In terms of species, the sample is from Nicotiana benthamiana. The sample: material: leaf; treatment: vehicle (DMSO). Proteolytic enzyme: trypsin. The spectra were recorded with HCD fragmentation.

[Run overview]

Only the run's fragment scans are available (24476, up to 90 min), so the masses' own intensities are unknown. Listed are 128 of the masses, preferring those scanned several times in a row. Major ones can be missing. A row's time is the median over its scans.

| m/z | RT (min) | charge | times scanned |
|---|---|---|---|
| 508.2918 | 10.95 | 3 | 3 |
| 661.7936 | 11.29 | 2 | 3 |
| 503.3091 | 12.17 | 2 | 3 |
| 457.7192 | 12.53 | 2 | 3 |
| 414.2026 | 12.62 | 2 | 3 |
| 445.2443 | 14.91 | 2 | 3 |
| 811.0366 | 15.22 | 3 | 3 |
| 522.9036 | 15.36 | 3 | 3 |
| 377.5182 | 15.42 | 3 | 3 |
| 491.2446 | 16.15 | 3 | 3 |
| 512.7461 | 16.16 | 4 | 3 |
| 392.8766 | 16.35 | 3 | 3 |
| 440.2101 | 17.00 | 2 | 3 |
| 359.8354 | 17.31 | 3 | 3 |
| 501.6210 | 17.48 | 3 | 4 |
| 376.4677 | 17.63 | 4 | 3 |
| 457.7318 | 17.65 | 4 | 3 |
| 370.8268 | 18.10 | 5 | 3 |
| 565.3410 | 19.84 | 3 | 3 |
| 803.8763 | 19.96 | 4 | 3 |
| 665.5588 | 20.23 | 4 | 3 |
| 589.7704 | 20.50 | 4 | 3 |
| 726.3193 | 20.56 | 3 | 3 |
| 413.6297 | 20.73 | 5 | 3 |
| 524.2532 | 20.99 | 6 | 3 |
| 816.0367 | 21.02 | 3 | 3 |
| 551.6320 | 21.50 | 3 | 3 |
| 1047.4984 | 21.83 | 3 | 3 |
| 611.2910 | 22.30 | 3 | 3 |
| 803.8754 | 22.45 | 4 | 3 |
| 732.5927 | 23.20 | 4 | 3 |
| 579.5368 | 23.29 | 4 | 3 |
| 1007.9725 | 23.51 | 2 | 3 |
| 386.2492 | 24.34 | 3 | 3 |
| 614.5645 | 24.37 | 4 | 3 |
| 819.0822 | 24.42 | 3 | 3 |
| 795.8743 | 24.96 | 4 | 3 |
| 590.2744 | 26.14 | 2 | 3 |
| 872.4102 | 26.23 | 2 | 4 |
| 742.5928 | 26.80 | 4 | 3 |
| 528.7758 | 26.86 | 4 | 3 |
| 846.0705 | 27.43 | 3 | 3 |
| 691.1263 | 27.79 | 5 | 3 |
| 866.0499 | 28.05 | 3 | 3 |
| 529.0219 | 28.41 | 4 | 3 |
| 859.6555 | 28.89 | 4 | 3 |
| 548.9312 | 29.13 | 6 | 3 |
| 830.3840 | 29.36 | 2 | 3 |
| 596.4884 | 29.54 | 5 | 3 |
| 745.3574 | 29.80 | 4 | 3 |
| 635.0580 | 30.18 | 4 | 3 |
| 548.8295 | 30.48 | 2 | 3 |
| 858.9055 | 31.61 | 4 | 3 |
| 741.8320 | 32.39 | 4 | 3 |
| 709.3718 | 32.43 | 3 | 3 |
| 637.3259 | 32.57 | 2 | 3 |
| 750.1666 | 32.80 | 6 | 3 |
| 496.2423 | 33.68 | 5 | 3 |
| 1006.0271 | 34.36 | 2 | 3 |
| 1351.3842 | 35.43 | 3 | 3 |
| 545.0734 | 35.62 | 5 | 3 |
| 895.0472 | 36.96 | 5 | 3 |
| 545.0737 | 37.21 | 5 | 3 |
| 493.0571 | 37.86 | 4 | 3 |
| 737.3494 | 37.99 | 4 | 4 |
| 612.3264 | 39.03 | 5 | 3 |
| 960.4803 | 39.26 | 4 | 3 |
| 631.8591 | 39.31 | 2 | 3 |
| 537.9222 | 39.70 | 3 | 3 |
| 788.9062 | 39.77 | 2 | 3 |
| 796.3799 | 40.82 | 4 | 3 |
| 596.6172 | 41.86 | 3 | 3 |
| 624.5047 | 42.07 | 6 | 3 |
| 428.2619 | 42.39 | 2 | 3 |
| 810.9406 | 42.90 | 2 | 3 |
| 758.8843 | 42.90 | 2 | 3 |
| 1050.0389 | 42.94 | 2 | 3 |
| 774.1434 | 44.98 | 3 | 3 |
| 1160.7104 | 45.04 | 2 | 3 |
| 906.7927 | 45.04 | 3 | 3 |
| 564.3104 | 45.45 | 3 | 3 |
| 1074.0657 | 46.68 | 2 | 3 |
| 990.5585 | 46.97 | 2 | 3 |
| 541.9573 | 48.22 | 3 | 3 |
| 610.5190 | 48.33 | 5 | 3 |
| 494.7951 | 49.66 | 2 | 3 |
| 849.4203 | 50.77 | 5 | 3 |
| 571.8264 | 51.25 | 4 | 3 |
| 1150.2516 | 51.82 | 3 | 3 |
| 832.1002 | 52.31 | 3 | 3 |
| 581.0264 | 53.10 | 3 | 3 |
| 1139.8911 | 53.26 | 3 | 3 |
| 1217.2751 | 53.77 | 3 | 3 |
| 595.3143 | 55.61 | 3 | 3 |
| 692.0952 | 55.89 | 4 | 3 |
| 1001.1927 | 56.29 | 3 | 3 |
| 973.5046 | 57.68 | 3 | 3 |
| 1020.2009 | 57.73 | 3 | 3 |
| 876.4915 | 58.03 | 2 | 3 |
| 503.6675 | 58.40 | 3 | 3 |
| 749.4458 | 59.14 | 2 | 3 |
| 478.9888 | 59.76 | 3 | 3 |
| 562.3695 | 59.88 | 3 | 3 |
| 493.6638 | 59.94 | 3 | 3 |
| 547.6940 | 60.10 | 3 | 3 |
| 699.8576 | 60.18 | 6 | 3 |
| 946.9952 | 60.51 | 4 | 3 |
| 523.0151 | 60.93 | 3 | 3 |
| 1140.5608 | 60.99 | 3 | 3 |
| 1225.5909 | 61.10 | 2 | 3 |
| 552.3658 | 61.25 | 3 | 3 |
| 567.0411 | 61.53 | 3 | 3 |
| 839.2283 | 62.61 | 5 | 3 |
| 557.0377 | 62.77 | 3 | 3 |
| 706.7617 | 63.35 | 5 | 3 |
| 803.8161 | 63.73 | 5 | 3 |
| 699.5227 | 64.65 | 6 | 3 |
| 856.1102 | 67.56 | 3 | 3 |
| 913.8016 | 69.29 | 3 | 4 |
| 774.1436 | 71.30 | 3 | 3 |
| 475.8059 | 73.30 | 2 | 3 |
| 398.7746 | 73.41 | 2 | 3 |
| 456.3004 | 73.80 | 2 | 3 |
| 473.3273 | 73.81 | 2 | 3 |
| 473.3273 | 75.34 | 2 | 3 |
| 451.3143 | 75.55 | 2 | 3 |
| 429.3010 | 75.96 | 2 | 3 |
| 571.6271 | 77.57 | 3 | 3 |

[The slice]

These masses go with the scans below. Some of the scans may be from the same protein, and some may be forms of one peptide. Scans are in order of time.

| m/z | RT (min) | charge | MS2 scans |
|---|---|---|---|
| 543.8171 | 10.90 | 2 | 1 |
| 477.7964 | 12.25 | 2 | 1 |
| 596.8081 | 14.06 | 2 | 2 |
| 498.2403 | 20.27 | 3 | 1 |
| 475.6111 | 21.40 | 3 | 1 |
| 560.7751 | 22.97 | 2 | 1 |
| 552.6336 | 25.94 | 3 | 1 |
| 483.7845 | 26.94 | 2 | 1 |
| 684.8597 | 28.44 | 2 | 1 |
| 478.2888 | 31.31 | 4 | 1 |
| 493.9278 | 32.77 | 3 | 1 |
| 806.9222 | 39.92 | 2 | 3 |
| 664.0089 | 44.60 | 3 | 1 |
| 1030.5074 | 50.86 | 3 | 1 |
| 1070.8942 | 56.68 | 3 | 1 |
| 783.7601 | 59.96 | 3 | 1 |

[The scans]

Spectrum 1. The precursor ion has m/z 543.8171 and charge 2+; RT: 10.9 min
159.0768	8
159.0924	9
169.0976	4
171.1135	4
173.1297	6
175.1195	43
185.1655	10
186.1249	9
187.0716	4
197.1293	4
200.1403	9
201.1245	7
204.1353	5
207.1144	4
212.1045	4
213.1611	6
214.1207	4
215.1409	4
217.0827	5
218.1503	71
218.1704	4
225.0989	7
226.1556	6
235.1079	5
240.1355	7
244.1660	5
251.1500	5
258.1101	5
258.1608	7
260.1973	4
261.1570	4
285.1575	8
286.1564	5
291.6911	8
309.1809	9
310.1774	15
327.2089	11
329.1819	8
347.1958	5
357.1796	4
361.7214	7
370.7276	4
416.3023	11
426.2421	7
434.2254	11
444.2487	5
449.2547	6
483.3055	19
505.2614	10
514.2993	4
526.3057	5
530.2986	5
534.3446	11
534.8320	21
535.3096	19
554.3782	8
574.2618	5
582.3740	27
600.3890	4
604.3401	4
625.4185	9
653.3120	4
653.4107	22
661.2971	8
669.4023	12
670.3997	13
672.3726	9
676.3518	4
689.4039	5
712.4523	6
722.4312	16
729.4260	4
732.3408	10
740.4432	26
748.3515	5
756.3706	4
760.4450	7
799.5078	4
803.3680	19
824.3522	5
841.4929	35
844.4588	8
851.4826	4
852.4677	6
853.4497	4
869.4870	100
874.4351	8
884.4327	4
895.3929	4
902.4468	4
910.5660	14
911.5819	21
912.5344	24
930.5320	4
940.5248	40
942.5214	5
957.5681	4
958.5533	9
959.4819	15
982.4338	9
Matched peaks: 218.1503 y2+ +AK | 347.1958 y3+ +E | 434.2254 y4+ +S | 505.2614 y5+ +A | 930.5320 y10+ | 483.3055 b5+ | 582.3740 b6+ +V | 291.6911 b6++ | 653.4107 b7+ +A | 327.2089 b7++ | 740.4432 b8+ +S | 370.7276 b8++ | 869.4870 b9+ +E | 940.5248 b10+ +A | 200.1403 y2-H2O+ | 201.1245 y2-NH3+ | 329.1819 y3-H2O+ | 722.4312 b8-H2O+ | 361.7214 b8-H2O++ | 851.4826 b9-H2O+ | 852.4677 b9-NH3+ | 426.2421 b9-H2O++ | 554.3782 a6+ | 625.4185 a7+ | 712.4523 a8+ | 841.4929 a9+ | 912.5344 a10+ | 535.3096 parent-NH3++ | 159.0768 int. AS | 171.1135 int. VA | 185.1655 int. VI-CO | 213.1611 int. VI | 214.1207 int. GGV | 217.0827 int. SE
Assignment: RGGVIVASEAK
Chance of being right: 99%
Protein: DNA-damage-repair/toleration protein DRT111, chloroplastic (LOC104245365, A0A1U7YBD3, Nicotiana sylvestris)

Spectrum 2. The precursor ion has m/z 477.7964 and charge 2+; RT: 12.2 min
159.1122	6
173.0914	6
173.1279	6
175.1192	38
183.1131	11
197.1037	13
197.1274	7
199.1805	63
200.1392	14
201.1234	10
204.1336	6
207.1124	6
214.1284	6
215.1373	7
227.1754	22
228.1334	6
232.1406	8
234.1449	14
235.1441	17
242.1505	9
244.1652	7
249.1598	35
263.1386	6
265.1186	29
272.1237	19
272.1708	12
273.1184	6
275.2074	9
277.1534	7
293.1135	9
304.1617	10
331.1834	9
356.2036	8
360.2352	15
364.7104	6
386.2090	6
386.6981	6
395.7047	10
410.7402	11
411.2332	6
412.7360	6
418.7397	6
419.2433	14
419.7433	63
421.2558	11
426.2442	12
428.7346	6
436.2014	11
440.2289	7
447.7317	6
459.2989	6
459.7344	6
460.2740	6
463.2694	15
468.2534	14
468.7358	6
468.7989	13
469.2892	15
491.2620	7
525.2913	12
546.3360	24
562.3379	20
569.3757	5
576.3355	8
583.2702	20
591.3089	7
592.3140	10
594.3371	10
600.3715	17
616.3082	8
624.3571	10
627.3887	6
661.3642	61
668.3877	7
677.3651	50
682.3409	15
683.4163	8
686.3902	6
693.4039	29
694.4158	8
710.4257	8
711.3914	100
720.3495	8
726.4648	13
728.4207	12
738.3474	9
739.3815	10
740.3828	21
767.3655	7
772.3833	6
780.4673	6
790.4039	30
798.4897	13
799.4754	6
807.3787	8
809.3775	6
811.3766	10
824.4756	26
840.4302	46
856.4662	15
Matched peaks: 175.1192 y1+ +R | 272.1708 y2+ +P | 386.2090 y3+ +N | 728.4207 y6+ +SVR | 364.7104 y6++ | 421.2558 y7++ +L | 227.1754 b2+ +LL | 569.3757 b5+ +SVR | 683.4163 b6+ +N | 780.4673 b7+ +P | 525.2913 y4-NH3+ | 624.3571 y5-NH3+ | 711.3914 y6-NH3+ | 356.2036 y6-NH3++ | 824.4756 y7-NH3+ | 412.7360 y7-NH3++ | 199.1805 a2+ | 468.7989 parent-H2O++ | 469.2892 parent-NH3++
Assignment: LLSVRNPR
Chance of being right: 95%
Protein: Uncharacterized protein LOC104221976 (LOC104221976, A0A1U7WB37, Nicotiana sylvestris)

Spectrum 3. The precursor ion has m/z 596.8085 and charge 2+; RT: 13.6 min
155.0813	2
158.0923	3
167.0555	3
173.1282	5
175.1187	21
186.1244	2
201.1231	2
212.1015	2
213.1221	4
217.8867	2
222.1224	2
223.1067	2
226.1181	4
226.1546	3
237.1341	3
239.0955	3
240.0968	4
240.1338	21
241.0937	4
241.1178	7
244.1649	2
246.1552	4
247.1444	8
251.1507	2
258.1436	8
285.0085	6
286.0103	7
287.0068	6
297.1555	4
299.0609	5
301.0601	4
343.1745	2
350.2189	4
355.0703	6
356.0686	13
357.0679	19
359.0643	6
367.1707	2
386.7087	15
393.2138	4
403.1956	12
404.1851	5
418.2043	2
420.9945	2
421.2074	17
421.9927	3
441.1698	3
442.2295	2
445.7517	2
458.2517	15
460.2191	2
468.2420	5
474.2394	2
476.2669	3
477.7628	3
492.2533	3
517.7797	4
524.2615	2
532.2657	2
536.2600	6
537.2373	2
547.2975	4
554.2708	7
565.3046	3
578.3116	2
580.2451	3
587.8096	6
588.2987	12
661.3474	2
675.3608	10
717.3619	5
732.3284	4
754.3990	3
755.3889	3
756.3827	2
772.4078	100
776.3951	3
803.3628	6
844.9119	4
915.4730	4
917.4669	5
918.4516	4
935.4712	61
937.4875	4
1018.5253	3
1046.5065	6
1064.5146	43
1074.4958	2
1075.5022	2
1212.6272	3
Matched peaks: none
Assignment: no peptide assigned

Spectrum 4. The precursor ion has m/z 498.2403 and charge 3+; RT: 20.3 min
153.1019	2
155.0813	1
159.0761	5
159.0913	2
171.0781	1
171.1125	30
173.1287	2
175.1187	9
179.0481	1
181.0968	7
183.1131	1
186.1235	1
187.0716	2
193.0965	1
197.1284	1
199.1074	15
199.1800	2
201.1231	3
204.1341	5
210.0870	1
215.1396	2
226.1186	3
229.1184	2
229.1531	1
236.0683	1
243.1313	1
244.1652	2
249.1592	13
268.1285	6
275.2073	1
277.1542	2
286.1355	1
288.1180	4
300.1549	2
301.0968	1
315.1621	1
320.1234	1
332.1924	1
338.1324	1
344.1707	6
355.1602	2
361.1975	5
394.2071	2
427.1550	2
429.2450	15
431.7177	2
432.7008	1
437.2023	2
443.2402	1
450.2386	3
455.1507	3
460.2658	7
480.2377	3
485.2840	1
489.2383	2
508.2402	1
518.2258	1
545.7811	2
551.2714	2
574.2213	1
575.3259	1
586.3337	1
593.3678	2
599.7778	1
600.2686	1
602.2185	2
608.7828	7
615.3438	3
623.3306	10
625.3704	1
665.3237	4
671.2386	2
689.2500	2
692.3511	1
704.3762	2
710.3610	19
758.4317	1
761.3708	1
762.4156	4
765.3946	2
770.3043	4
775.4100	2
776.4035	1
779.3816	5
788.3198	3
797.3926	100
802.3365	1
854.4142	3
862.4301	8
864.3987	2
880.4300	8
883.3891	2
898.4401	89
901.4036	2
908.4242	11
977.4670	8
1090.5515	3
Matched peaks: 204.1341 y2+ +GK | 332.1924 y3+ +Q | 429.2450 y4+ +P | 615.3438 y6+ +SV | 762.4156 y7+ +F | 450.2386 y8++ +H | 551.2714 y10++ +SD | 608.7828 y11++ +D | 665.3237 y12++ +L | 277.1542 b2+ +YL | 186.1235 y2-H2O+ | 315.1621 y3-NH3+ | 599.7778 y11-H2O++ | 600.2686 y11-NH3++ | 249.1592 a2+
Assignment: YLDSDHFSVPQGK
Chance of being right: 90%
Protein: Uncharacterized protein LOC104221976 (LOC104221976, A0A1U7WB37, Nicotiana sylvestris)

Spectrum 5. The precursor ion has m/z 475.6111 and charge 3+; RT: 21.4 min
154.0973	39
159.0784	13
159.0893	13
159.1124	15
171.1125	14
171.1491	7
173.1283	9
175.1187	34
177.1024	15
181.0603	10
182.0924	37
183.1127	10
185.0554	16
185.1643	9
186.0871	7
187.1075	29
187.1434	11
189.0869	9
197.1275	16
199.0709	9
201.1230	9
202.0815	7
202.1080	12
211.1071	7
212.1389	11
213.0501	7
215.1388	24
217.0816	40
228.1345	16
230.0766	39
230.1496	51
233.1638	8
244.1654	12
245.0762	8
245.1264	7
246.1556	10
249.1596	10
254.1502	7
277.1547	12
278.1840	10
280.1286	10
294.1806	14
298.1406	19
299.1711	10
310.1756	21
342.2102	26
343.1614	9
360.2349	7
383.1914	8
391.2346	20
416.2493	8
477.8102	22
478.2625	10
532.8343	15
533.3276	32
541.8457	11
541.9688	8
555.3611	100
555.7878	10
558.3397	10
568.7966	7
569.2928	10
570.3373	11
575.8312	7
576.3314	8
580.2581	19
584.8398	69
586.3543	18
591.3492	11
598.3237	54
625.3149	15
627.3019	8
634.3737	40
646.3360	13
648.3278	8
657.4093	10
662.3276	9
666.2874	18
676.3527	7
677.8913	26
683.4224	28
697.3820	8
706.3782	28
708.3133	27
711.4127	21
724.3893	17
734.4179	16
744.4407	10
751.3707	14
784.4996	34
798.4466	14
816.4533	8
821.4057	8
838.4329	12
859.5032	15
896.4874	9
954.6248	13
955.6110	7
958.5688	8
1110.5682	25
Matched peaks: none
Assignment: unidentified

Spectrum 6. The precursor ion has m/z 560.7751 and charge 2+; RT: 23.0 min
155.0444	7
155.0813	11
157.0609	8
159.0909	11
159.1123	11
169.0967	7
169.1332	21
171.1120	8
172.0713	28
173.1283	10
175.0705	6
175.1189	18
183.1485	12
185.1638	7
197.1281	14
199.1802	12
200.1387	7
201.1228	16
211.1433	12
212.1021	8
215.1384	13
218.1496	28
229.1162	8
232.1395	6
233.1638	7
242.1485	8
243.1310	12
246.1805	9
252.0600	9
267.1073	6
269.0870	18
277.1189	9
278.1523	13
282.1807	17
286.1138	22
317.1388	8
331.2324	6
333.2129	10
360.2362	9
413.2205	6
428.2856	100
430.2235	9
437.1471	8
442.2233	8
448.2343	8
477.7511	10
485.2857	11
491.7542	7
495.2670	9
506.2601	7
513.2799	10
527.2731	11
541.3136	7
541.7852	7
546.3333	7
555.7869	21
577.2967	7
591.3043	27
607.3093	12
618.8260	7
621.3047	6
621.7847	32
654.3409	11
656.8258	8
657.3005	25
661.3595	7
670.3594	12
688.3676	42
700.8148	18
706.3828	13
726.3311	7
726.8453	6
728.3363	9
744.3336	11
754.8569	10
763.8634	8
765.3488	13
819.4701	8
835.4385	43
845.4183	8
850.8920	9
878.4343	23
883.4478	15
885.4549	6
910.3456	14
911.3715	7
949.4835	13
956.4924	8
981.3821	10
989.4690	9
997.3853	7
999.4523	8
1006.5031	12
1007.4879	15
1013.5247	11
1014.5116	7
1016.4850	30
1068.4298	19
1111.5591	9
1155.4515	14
Matched peaks: 218.1496 y2+ +AK | 331.2324 y3+ +L | 428.2856 y4+ +P | 688.3676 y6+ +EM | 835.4385 y7+ +F | 949.4835 y8+ +N | 1006.5031 y9+ +G | 172.0713 b2+ +NG | 286.1138 b3+ +N | 200.1387 y2-H2O+ | 201.1228 y2-NH3+ | 670.3594 y6-H2O+ | 989.4690 y9-NH3+ | 155.0444 b2-NH3+ | 269.0870 b3-NH3+ | 282.1807 int. PLA | 413.2205 int. MPLA
Assignment: NGNFEMPLAK
Chance of being right: 99%
Protein: Uncharacterized protein LOC104221976 (LOC104221976, A0A1U7WB37, Nicotiana sylvestris)

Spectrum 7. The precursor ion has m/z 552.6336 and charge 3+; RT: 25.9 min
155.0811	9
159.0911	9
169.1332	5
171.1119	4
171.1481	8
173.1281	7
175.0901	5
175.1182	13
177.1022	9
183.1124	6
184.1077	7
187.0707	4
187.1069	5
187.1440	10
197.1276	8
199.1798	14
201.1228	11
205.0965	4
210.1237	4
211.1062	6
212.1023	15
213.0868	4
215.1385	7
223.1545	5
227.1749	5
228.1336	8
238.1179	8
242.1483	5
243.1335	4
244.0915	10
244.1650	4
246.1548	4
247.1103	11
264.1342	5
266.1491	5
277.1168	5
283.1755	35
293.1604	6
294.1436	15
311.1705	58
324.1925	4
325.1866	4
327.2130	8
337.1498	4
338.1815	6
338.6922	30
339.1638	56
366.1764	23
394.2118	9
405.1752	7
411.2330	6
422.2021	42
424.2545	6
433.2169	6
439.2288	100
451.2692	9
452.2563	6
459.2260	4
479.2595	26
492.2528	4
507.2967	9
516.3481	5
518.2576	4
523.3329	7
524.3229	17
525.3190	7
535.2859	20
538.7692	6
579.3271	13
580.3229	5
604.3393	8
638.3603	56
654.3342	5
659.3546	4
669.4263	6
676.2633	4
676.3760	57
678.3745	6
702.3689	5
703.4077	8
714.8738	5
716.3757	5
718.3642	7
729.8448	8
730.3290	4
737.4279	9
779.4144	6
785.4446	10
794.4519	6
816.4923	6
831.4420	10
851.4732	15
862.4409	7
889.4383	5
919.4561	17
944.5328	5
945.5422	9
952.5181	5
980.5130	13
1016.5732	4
Matched peaks: 175.1182 y1+ +R | 579.3271 y5+ | 676.3760 y6+ +P | 338.6922 y6++ | 862.4409 y8+ +GE | 919.4561 y9+ +G | 327.2130 b3+ +RGL | 523.3329 b5+ +PV | 638.3603 b6+ +D | 737.4279 b7+ +V | 794.4519 b8+ +G | 851.4732 b9+ +G | 980.5130 b10+ +E | 659.3546 y6-NH3+ | 394.2118 y7-H2O++ | 311.1705 b6-NH3++ | 952.5181 a10+ | 244.0915 int. GGE
Assignment: RGLPVDVGGEPGYAIR
Chance of being right: 99%
Protein: Long chain acyl-CoA synthetase 9, chloroplastic (LOC107832835, A0A1S4DS12, Nicotiana tabacum)

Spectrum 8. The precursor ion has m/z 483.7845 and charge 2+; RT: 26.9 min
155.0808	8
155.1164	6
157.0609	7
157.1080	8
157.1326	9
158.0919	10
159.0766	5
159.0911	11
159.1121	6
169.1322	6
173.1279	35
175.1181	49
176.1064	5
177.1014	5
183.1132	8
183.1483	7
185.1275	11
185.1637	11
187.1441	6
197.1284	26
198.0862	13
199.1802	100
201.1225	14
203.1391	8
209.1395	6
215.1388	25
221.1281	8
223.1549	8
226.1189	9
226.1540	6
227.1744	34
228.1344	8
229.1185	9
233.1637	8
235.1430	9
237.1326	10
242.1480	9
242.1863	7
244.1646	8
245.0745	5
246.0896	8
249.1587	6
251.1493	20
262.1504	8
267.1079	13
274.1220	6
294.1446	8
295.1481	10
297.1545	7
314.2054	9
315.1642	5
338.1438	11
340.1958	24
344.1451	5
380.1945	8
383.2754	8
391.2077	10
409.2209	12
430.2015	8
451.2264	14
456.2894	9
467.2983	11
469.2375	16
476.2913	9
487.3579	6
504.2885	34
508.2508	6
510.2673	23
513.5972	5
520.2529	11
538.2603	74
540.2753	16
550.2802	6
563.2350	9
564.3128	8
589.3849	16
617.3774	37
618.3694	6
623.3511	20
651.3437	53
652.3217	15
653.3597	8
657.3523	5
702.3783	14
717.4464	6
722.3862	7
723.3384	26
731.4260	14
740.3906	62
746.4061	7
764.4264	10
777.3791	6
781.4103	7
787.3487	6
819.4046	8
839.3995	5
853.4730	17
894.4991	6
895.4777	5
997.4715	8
Matched peaks: 203.1391 y2+ +IA | 340.1958 y3+ +H | 469.2375 y4+ +E | 540.2753 y5+ +A | 653.3597 y6+ +L | 740.3906 y7+ +S | 853.4730 y8+ +L | 227.1744 b2+ +IL | 314.2054 b3+ +S | 764.4264 b7+ | 185.1275 y2-H2O+ | 451.2264 y4-H2O+ | 226.1189 y4-H2O++ | 722.3862 y7-H2O+ | 199.1802 a2+ | 338.1438 int. AEH
Assignment: ILSLAEHIA
Chance of being right: 99%
Protein: 50S ribosomal protein HLP, mitochondrial isoform X1 (LOC104248893, A0A1U7YXT8, Nicotiana sylvestris)

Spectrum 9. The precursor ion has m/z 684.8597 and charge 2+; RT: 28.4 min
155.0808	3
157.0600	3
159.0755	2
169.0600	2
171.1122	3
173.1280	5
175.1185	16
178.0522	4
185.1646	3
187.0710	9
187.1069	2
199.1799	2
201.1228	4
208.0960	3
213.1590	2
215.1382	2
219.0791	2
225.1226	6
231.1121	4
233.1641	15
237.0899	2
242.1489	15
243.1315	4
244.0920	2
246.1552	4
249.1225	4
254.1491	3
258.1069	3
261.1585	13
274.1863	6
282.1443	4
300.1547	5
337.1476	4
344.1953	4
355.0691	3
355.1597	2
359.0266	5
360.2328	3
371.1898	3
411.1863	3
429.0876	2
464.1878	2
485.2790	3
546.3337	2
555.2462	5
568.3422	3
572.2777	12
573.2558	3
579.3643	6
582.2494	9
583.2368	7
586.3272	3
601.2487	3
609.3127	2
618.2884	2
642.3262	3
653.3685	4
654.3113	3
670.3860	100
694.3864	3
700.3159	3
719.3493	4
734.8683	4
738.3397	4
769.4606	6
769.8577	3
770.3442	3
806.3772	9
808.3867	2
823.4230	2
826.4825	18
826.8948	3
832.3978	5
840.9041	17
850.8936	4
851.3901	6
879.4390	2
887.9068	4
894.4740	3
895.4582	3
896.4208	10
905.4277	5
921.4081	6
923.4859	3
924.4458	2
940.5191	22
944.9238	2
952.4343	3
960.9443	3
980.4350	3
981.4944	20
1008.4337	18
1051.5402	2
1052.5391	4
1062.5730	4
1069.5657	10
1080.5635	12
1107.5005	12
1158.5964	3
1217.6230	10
Matched peaks: 175.1185 y1+ +R | 274.1863 y2+ +V | 670.3860 y6+ | 769.4606 y7+ +V | 826.4825 y8+ +G | 940.5191 y9+ +N | 1069.5657 y10+ +E | 187.0710 b2+ +EG | 300.1547 b3+ +L | 923.4859 y9-NH3+ | 1052.5391 y10-NH3+ | 169.0600 b2-H2O+ | 282.1443 b3-H2O+ | 411.1863 b4-H2O+ | 582.2494 b6-H2O+ | 583.2368 b6-NH3+ | 159.0755 a2+ | 254.1491 int. GVP
Assignment: EGLENGVPGLEVR
Chance of being right: 99%
Protein: Selenoprotein H-like (LOC104218180, A0A1U7VX18, Nicotiana sylvestris)

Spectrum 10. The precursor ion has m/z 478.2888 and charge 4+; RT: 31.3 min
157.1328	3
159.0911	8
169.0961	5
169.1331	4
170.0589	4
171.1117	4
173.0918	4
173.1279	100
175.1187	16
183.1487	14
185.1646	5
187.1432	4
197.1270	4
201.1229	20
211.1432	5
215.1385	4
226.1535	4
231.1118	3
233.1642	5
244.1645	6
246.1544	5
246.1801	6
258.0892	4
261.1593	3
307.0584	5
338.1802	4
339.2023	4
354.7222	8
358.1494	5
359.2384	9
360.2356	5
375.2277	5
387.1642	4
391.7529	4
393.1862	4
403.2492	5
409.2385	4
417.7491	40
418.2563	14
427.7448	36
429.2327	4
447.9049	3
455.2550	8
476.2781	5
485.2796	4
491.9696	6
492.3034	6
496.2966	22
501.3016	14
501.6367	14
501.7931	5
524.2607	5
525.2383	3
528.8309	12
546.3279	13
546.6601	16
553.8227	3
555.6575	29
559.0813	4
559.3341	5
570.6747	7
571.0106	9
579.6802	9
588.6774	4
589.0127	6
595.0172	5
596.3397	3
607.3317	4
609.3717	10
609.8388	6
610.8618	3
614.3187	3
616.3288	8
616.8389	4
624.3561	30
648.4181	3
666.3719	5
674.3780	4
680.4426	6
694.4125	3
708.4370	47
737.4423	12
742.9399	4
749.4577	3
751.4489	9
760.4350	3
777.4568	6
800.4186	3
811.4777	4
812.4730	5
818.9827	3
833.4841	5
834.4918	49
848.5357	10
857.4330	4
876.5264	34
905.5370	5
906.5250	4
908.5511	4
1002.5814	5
Matched peaks: 175.1187 y1+ +R | 246.1544 y2+ +A | 359.2384 y3+ +L | 496.2966 y4+ +H | 624.3561 y5+ +Q | 737.4423 y6+ +I | 834.4918 y7+ +P | 417.7491 y7++ | 1002.5814 y9+ +PA | 501.7931 y9++ | 570.6747 y15+++ | 201.1229 b2+ +SI | 908.5511 b8+ | 607.3317 y5-NH3+ | 409.2385 y7-NH3++ | 648.4181 b6-H2O+ | 173.1279 a2+ | 339.2023 int. PIQ | 571.0106 y15+++ isotope
Assignment: SIVLRPLEPAPIQHLAR
Chance of being right: 99%
Protein: SNU114 homolog (LOC104242211, A0A1U7Y0V7, Nicotiana sylvestris)

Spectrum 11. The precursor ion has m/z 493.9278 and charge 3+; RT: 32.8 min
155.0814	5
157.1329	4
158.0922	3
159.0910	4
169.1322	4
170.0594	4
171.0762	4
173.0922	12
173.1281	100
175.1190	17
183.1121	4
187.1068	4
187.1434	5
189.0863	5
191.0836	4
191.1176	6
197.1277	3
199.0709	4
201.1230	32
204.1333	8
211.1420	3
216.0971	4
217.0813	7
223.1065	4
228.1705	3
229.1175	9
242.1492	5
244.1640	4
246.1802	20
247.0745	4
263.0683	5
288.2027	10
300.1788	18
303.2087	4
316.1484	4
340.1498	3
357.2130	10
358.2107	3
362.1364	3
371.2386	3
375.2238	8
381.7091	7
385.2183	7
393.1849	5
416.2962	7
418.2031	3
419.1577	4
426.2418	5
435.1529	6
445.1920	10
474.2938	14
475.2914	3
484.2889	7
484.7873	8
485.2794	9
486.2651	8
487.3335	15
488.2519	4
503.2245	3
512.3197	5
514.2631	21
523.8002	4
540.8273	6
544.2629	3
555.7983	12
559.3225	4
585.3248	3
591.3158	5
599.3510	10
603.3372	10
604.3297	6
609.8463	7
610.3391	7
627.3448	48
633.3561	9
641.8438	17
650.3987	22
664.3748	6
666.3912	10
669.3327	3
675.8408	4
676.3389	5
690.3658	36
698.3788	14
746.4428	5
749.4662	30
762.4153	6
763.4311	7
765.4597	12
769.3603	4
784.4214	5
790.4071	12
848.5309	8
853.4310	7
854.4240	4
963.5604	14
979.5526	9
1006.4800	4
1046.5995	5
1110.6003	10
Matched peaks: 246.1802 y2+ +VK | 375.2238 y3+ +E | 474.2938 y4+ +V | 603.3372 y5+ +E | 690.3658 y6+ +S | 853.4310 y7+ +Y | 229.1175 b2+ +DL | 385.2183 b3+ +R | 514.2631 b4+ +E | 627.3448 b5+ +L | 790.4071 b6+ +Y | 1006.4800 b8+ +SE | 228.1705 y2-H2O+ | 357.2130 y3-H2O+ | 585.3248 y5-H2O+ | 201.1230 a2+ | 486.2651 a4+ | 599.3510 a5+ | 762.4153 a6+ | 488.2519 parent-NH3+++ | 316.1484 int. SEV | 445.1920 int. SEVE | 512.3197 int. LREL
Assignment: DLRELYSEVEVK
Chance of being right: 99%
Protein: SNU114 homolog (LOC104242211, A0A1U7Y0V7, Nicotiana sylvestris)

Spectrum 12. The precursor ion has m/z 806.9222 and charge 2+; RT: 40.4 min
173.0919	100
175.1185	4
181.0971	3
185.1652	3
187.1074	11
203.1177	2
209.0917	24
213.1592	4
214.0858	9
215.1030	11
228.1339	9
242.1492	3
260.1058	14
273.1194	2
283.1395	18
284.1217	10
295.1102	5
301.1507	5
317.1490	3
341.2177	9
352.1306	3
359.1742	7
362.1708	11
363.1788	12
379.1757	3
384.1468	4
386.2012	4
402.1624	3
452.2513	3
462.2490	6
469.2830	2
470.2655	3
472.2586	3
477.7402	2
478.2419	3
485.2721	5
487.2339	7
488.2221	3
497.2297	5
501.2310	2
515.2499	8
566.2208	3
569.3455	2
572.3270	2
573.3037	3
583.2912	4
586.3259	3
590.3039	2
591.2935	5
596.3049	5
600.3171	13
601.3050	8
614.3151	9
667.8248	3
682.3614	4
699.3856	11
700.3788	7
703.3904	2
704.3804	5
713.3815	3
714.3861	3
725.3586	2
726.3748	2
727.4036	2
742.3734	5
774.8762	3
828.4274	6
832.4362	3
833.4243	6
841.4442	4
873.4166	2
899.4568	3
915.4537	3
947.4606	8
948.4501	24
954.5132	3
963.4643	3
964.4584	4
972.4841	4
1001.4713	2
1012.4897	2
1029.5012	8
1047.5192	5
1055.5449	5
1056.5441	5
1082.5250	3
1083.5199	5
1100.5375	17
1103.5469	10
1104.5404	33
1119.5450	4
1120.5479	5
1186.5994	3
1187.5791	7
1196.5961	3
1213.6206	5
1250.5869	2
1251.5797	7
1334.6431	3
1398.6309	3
Matched peaks: none
Assignment: no confident match

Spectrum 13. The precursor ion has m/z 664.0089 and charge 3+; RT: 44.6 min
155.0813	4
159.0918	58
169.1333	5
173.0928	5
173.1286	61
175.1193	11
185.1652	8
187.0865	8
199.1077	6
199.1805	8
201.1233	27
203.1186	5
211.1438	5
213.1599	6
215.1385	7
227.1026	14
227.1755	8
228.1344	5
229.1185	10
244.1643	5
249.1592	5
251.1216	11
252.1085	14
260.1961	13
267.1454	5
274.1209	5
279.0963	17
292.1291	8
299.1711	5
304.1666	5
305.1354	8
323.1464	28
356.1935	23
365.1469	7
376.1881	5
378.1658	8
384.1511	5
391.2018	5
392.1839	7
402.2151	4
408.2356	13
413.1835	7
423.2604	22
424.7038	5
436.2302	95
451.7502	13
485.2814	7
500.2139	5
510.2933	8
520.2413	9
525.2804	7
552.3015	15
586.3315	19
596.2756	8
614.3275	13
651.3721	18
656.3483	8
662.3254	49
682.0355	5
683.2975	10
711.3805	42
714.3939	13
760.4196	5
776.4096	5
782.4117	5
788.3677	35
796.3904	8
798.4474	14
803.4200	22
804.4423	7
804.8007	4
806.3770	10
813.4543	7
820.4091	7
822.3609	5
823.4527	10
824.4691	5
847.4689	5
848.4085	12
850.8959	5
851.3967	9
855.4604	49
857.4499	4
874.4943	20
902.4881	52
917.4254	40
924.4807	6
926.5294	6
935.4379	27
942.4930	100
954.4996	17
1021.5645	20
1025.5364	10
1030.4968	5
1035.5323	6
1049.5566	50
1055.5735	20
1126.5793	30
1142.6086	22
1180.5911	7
Matched peaks: 260.1961 y2+ +IK | 423.2604 y3+ +Y | 552.3015 y4+ +E | 651.3721 y5+ +V | 855.4604 y7+ +GF | 942.4930 y8+ +S | 1055.5735 y9+ +I | 1142.6086 y10+ +S | 252.1085 b2+ +HN | 323.1464 b3+ +A | 436.2302 b4+ +I | 267.1454 b5++ +P | 662.3254 b6+ +E | 848.4085 b7+ +W | 424.7038 b7++ | 935.4379 b8+ +S | 924.4807 y8-H2O+ | 305.1354 b3-H2O+ | 917.4254 b8-H2O+ | 408.2356 a4+ | 820.4091 a7+ | 173.1286 int. SI-CO | 199.1077 int. PE-CO | 201.1233 int. SI | 211.1438 int. IP | 227.1026 int. PE | 229.1185 int. VE | 274.1209 int. WS | 292.1291 int. SGF | 299.1711 int. NAI | 304.1666 int. GFV | 376.1881 int. FVE | 392.1839 int. VEY | 413.1835 int. PEW | 500.2139 int. PEWS | 159.0918 Imm-W
Assignment: HNAIPEWSISGFVEYIK
Chance of being right: 99%
Protein: Uncharacterized protein LOC104221976 (LOC104221976, A0A1U7WB37, Nicotiana sylvestris)

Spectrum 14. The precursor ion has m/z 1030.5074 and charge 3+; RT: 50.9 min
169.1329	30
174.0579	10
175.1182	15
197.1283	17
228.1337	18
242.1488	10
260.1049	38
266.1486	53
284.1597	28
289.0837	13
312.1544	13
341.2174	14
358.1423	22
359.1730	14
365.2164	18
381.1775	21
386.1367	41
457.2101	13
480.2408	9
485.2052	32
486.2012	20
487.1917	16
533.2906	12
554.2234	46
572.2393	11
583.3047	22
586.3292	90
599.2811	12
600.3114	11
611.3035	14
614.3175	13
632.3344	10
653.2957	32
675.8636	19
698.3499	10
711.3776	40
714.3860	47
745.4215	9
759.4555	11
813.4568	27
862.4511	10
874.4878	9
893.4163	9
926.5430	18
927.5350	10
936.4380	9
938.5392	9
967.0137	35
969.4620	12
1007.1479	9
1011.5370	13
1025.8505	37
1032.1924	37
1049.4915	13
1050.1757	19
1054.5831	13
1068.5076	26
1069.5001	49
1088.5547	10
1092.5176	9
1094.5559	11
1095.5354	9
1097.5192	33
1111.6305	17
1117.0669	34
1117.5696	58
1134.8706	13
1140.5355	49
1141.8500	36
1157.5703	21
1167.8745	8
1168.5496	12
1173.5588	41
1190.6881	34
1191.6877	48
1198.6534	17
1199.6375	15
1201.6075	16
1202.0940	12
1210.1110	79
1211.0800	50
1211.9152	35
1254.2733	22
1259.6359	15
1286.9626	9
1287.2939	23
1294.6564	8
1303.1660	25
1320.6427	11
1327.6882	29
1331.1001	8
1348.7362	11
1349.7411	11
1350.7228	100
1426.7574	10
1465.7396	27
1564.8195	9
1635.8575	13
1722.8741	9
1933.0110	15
Matched peaks: 533.2906 y4+ | 759.4555 y6+ +LI | 874.4878 y7+ +D | 1011.5370 y8+ +H | 1350.7228 y11+ +PEI | 675.8636 y11++ | 1465.7396 y12+ +D | 1564.8195 y13+ +V | 1635.8575 y14+ +A | 1722.8741 y15+ +S | 1933.0110 y17+ +PL | 967.0137 y17++ | 1088.5547 y19++ +NE | 1117.0669 y20++ +G | 1210.1110 y21++ +W | 1259.6359 y22++ +V | 1303.1660 y23++ +S | 174.0579 b1+ +[+42.0106]-M | 289.0837 b2+ +D | 386.1367 b3+ +P | 485.2052 b4+ +V | 572.2393 b5+ +S | 1201.6075 y21-NH3++ | 1294.6564 y23-NH3++ | 554.2234 b5-H2O+ | 653.2957 b6-H2O+ | 358.1423 a3+ | 457.2101 a4+ | 266.1486 int. PVS-H2O | 284.1597 int. PVS | 312.1544 int. DPV | 487.1917 int. WGNE | 583.3047 int. PLSAVD | 1117.5696 y20++ isotope
Assignment: [+42.0106]-MDPVSVWGNEPLSAVDPEIHDLIEKEK
Chance of being right: 99%
Protein: Serine hydroxymethyltransferase (LOC104235112, A0A1U7X8B2, Nicotiana sylvestris)

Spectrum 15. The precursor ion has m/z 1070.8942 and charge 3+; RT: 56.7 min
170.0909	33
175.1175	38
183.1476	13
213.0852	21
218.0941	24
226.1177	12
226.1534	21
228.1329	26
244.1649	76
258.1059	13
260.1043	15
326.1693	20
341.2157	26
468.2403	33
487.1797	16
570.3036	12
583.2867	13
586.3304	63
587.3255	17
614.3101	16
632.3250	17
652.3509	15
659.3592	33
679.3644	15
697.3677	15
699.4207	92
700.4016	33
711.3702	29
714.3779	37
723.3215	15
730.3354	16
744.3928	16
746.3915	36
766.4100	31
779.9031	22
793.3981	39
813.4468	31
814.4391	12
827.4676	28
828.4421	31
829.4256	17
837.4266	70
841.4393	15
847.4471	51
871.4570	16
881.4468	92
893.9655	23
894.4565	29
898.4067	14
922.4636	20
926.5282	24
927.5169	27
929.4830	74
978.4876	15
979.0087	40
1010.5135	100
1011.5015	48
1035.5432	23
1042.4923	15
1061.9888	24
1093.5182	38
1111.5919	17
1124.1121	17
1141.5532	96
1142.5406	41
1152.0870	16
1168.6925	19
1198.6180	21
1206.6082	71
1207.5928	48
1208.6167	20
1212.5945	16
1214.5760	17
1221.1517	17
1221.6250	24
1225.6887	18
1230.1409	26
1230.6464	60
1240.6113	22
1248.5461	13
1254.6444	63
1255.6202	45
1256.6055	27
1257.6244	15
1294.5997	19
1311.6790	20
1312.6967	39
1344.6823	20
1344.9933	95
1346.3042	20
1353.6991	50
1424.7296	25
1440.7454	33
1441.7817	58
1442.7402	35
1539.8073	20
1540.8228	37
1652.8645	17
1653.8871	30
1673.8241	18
Matched peaks: 244.1649 y2+ +PK | 659.3592 y7+ | 746.3915 y8+ +S | 847.4471 y9+ +T | 1010.5135 y10+ +Y | 1141.5532 y11+ +M | 1254.6444 y12+ +I | 1353.6991 y13+ +V | 1424.7296 y14+ +A | 1652.8645 y16+ +DI | 1442.7402 y28++ | 570.3036 b5+ | 766.4100 b7+ +PV | 881.4468 b8+ +D | 978.4876 b9+ +P | 1093.5182 b10+ +D | 1206.6082 b11+ +L | 744.3928 b14++ +PLA | 779.9031 b15++ +A | 1673.8241 b16+ +D | 837.4266 b16++ | 893.9655 b17++ +I | 929.4830 b18++ +A | 979.0087 b19++ +V | 1035.5432 b20++ +I | 226.1534 y2-H2O+ | 829.4256 y9-H2O+ | 1312.6967 y26-NH3++ | 1540.8228 b15-H2O+ | 258.1059 int. AAD | 326.1693 int. PDL | 468.2403 int. PLAAD
Assignment: LGRENPVDPDLPLAADIAVIMYTSGSTGLPK
Chance of being right: 99%
Protein: Long chain acyl-CoA synthetase 9, chloroplastic (LOC107832835, A0A1S4DS12, Nicotiana tabacum)

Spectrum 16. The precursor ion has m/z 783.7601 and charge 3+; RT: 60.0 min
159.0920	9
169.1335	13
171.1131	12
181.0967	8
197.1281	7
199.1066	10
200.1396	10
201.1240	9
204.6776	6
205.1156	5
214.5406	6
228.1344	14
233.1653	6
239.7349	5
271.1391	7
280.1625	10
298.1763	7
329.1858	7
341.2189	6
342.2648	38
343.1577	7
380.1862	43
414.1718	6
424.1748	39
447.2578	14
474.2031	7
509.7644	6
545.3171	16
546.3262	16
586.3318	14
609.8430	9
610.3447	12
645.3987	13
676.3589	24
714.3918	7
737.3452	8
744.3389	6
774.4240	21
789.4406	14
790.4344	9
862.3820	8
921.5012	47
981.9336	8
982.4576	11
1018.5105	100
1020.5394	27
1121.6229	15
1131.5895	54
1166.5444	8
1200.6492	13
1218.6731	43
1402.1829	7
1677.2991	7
Matched peaks: 447.2578 y5+ | 546.3262 y6+ +V | 645.3987 y7+ +V | 774.4240 y8+ +E | 921.5012 y9+ +F | 1121.6229 y11+ +TV | 1218.6731 y12+ +P | 609.8430 y12++ | 545.3171 b4+ | 676.3589 b5+ +M | 789.4406 b6+ +I | 1018.5105 b8+ +ND | 509.7644 b8++ | 1131.5895 b9+ +L | 200.1396 y2-H2O+ | 201.1240 y2-NH3+ | 329.1858 y4-NH3+ | 1200.6492 y12-H2O+ | 171.1131 int. PT-CO | 181.0967 int. PT-H2O | 199.1066 int. PT | 228.1344 int. IN | 298.1763 int. PTV | 474.2031 int. MIND | 610.3447 y12++ isotope
Assignment: RLFQMINDLPTVFEVVTGAAK
Chance of being right: 99%
Protein: PHD finger protein ALFIN-LIKE (LOC104243786, A0A1U7YDM0, Nicotiana sylvestris)

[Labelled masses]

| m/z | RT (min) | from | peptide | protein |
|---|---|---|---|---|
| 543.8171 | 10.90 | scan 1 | RGGVIVASEAK | DNA-damage-repair/toleration protein DRT111, chloroplastic (A0A1U7YBD3) |
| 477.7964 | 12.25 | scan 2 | LLSVRNPR | Uncharacterized protein LOC104221976 (A0A1U7WB37) |
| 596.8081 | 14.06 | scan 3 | unknown | - |
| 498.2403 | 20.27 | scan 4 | YLDSDHFSVPQGK | Uncharacterized protein LOC104221976 (A0A1U7WB37) |
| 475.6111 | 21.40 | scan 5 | unknown | - |
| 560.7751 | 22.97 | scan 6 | NGNFEMPLAK | Uncharacterized protein LOC104221976 (A0A1U7WB37) |
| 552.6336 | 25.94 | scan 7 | RGLPVDVGGEPGYAIR | Long chain acyl-CoA synthetase 9, chloroplastic (A0A1S4DS12) |
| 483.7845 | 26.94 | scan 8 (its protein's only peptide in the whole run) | ILSLAEHIA | 50S ribosomal protein HLP, mitochondrial isoform X1 (A0A1U7YXT8) (rests on one peptide) |
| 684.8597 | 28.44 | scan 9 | EGLENGVPGLEVR | Selenoprotein H-like (A0A1U7VX18) |
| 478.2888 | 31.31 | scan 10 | SIVLRPLEPAPIQHLAR | SNU114 homolog (A0A1U7Y0V7) |
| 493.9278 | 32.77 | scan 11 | DLRELYSEVEVK | SNU114 homolog (A0A1U7Y0V7) |
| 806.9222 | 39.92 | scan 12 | unknown | - |
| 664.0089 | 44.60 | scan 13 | HNAIPEWSISGFVEYIK | Uncharacterized protein LOC104221976 (A0A1U7WB37) |
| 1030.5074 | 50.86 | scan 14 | [+42.0106]-MDPVSVWGNEPLSAVDPEIHDLIEKEK | Serine hydroxymethyltransferase (A0A1U7X8B2) |
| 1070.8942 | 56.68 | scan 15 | LGRENPVDPDLPLAADIAVIMYTSGSTGLPK | Long chain acyl-CoA synthetase 9, chloroplastic (A0A1S4DS12) |
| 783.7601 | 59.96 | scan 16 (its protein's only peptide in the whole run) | RLFQMINDLPTVFEVVTGAAK | PHD finger protein ALFIN-LIKE (A0A1U7YDM0) (rests on one peptide) |

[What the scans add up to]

- Scans 2, 4, 6 and 13: 4 peptides of Uncharacterized protein LOC104221976 (LOC104221976, A0A1U7WB37, Nicotiana sylvestris). These scans cover residues 33-42, 53-69, 243-255 and 363-370 of its 373 residues.
- Scans 7 and 15: 2 peptides of Long chain acyl-CoA synthetase 9, chloroplastic (LOC107832835, A0A1S4DS12, Nicotiana tabacum). These scans cover residues 27-42 and 234-264 of its 695 residues.
- Scans 10 and 11: 2 peptides of SNU114 homolog (LOC104242211, A0A1U7Y0V7, Nicotiana sylvestris). These scans cover residues 657-668 and 929-945 of its 987 residues.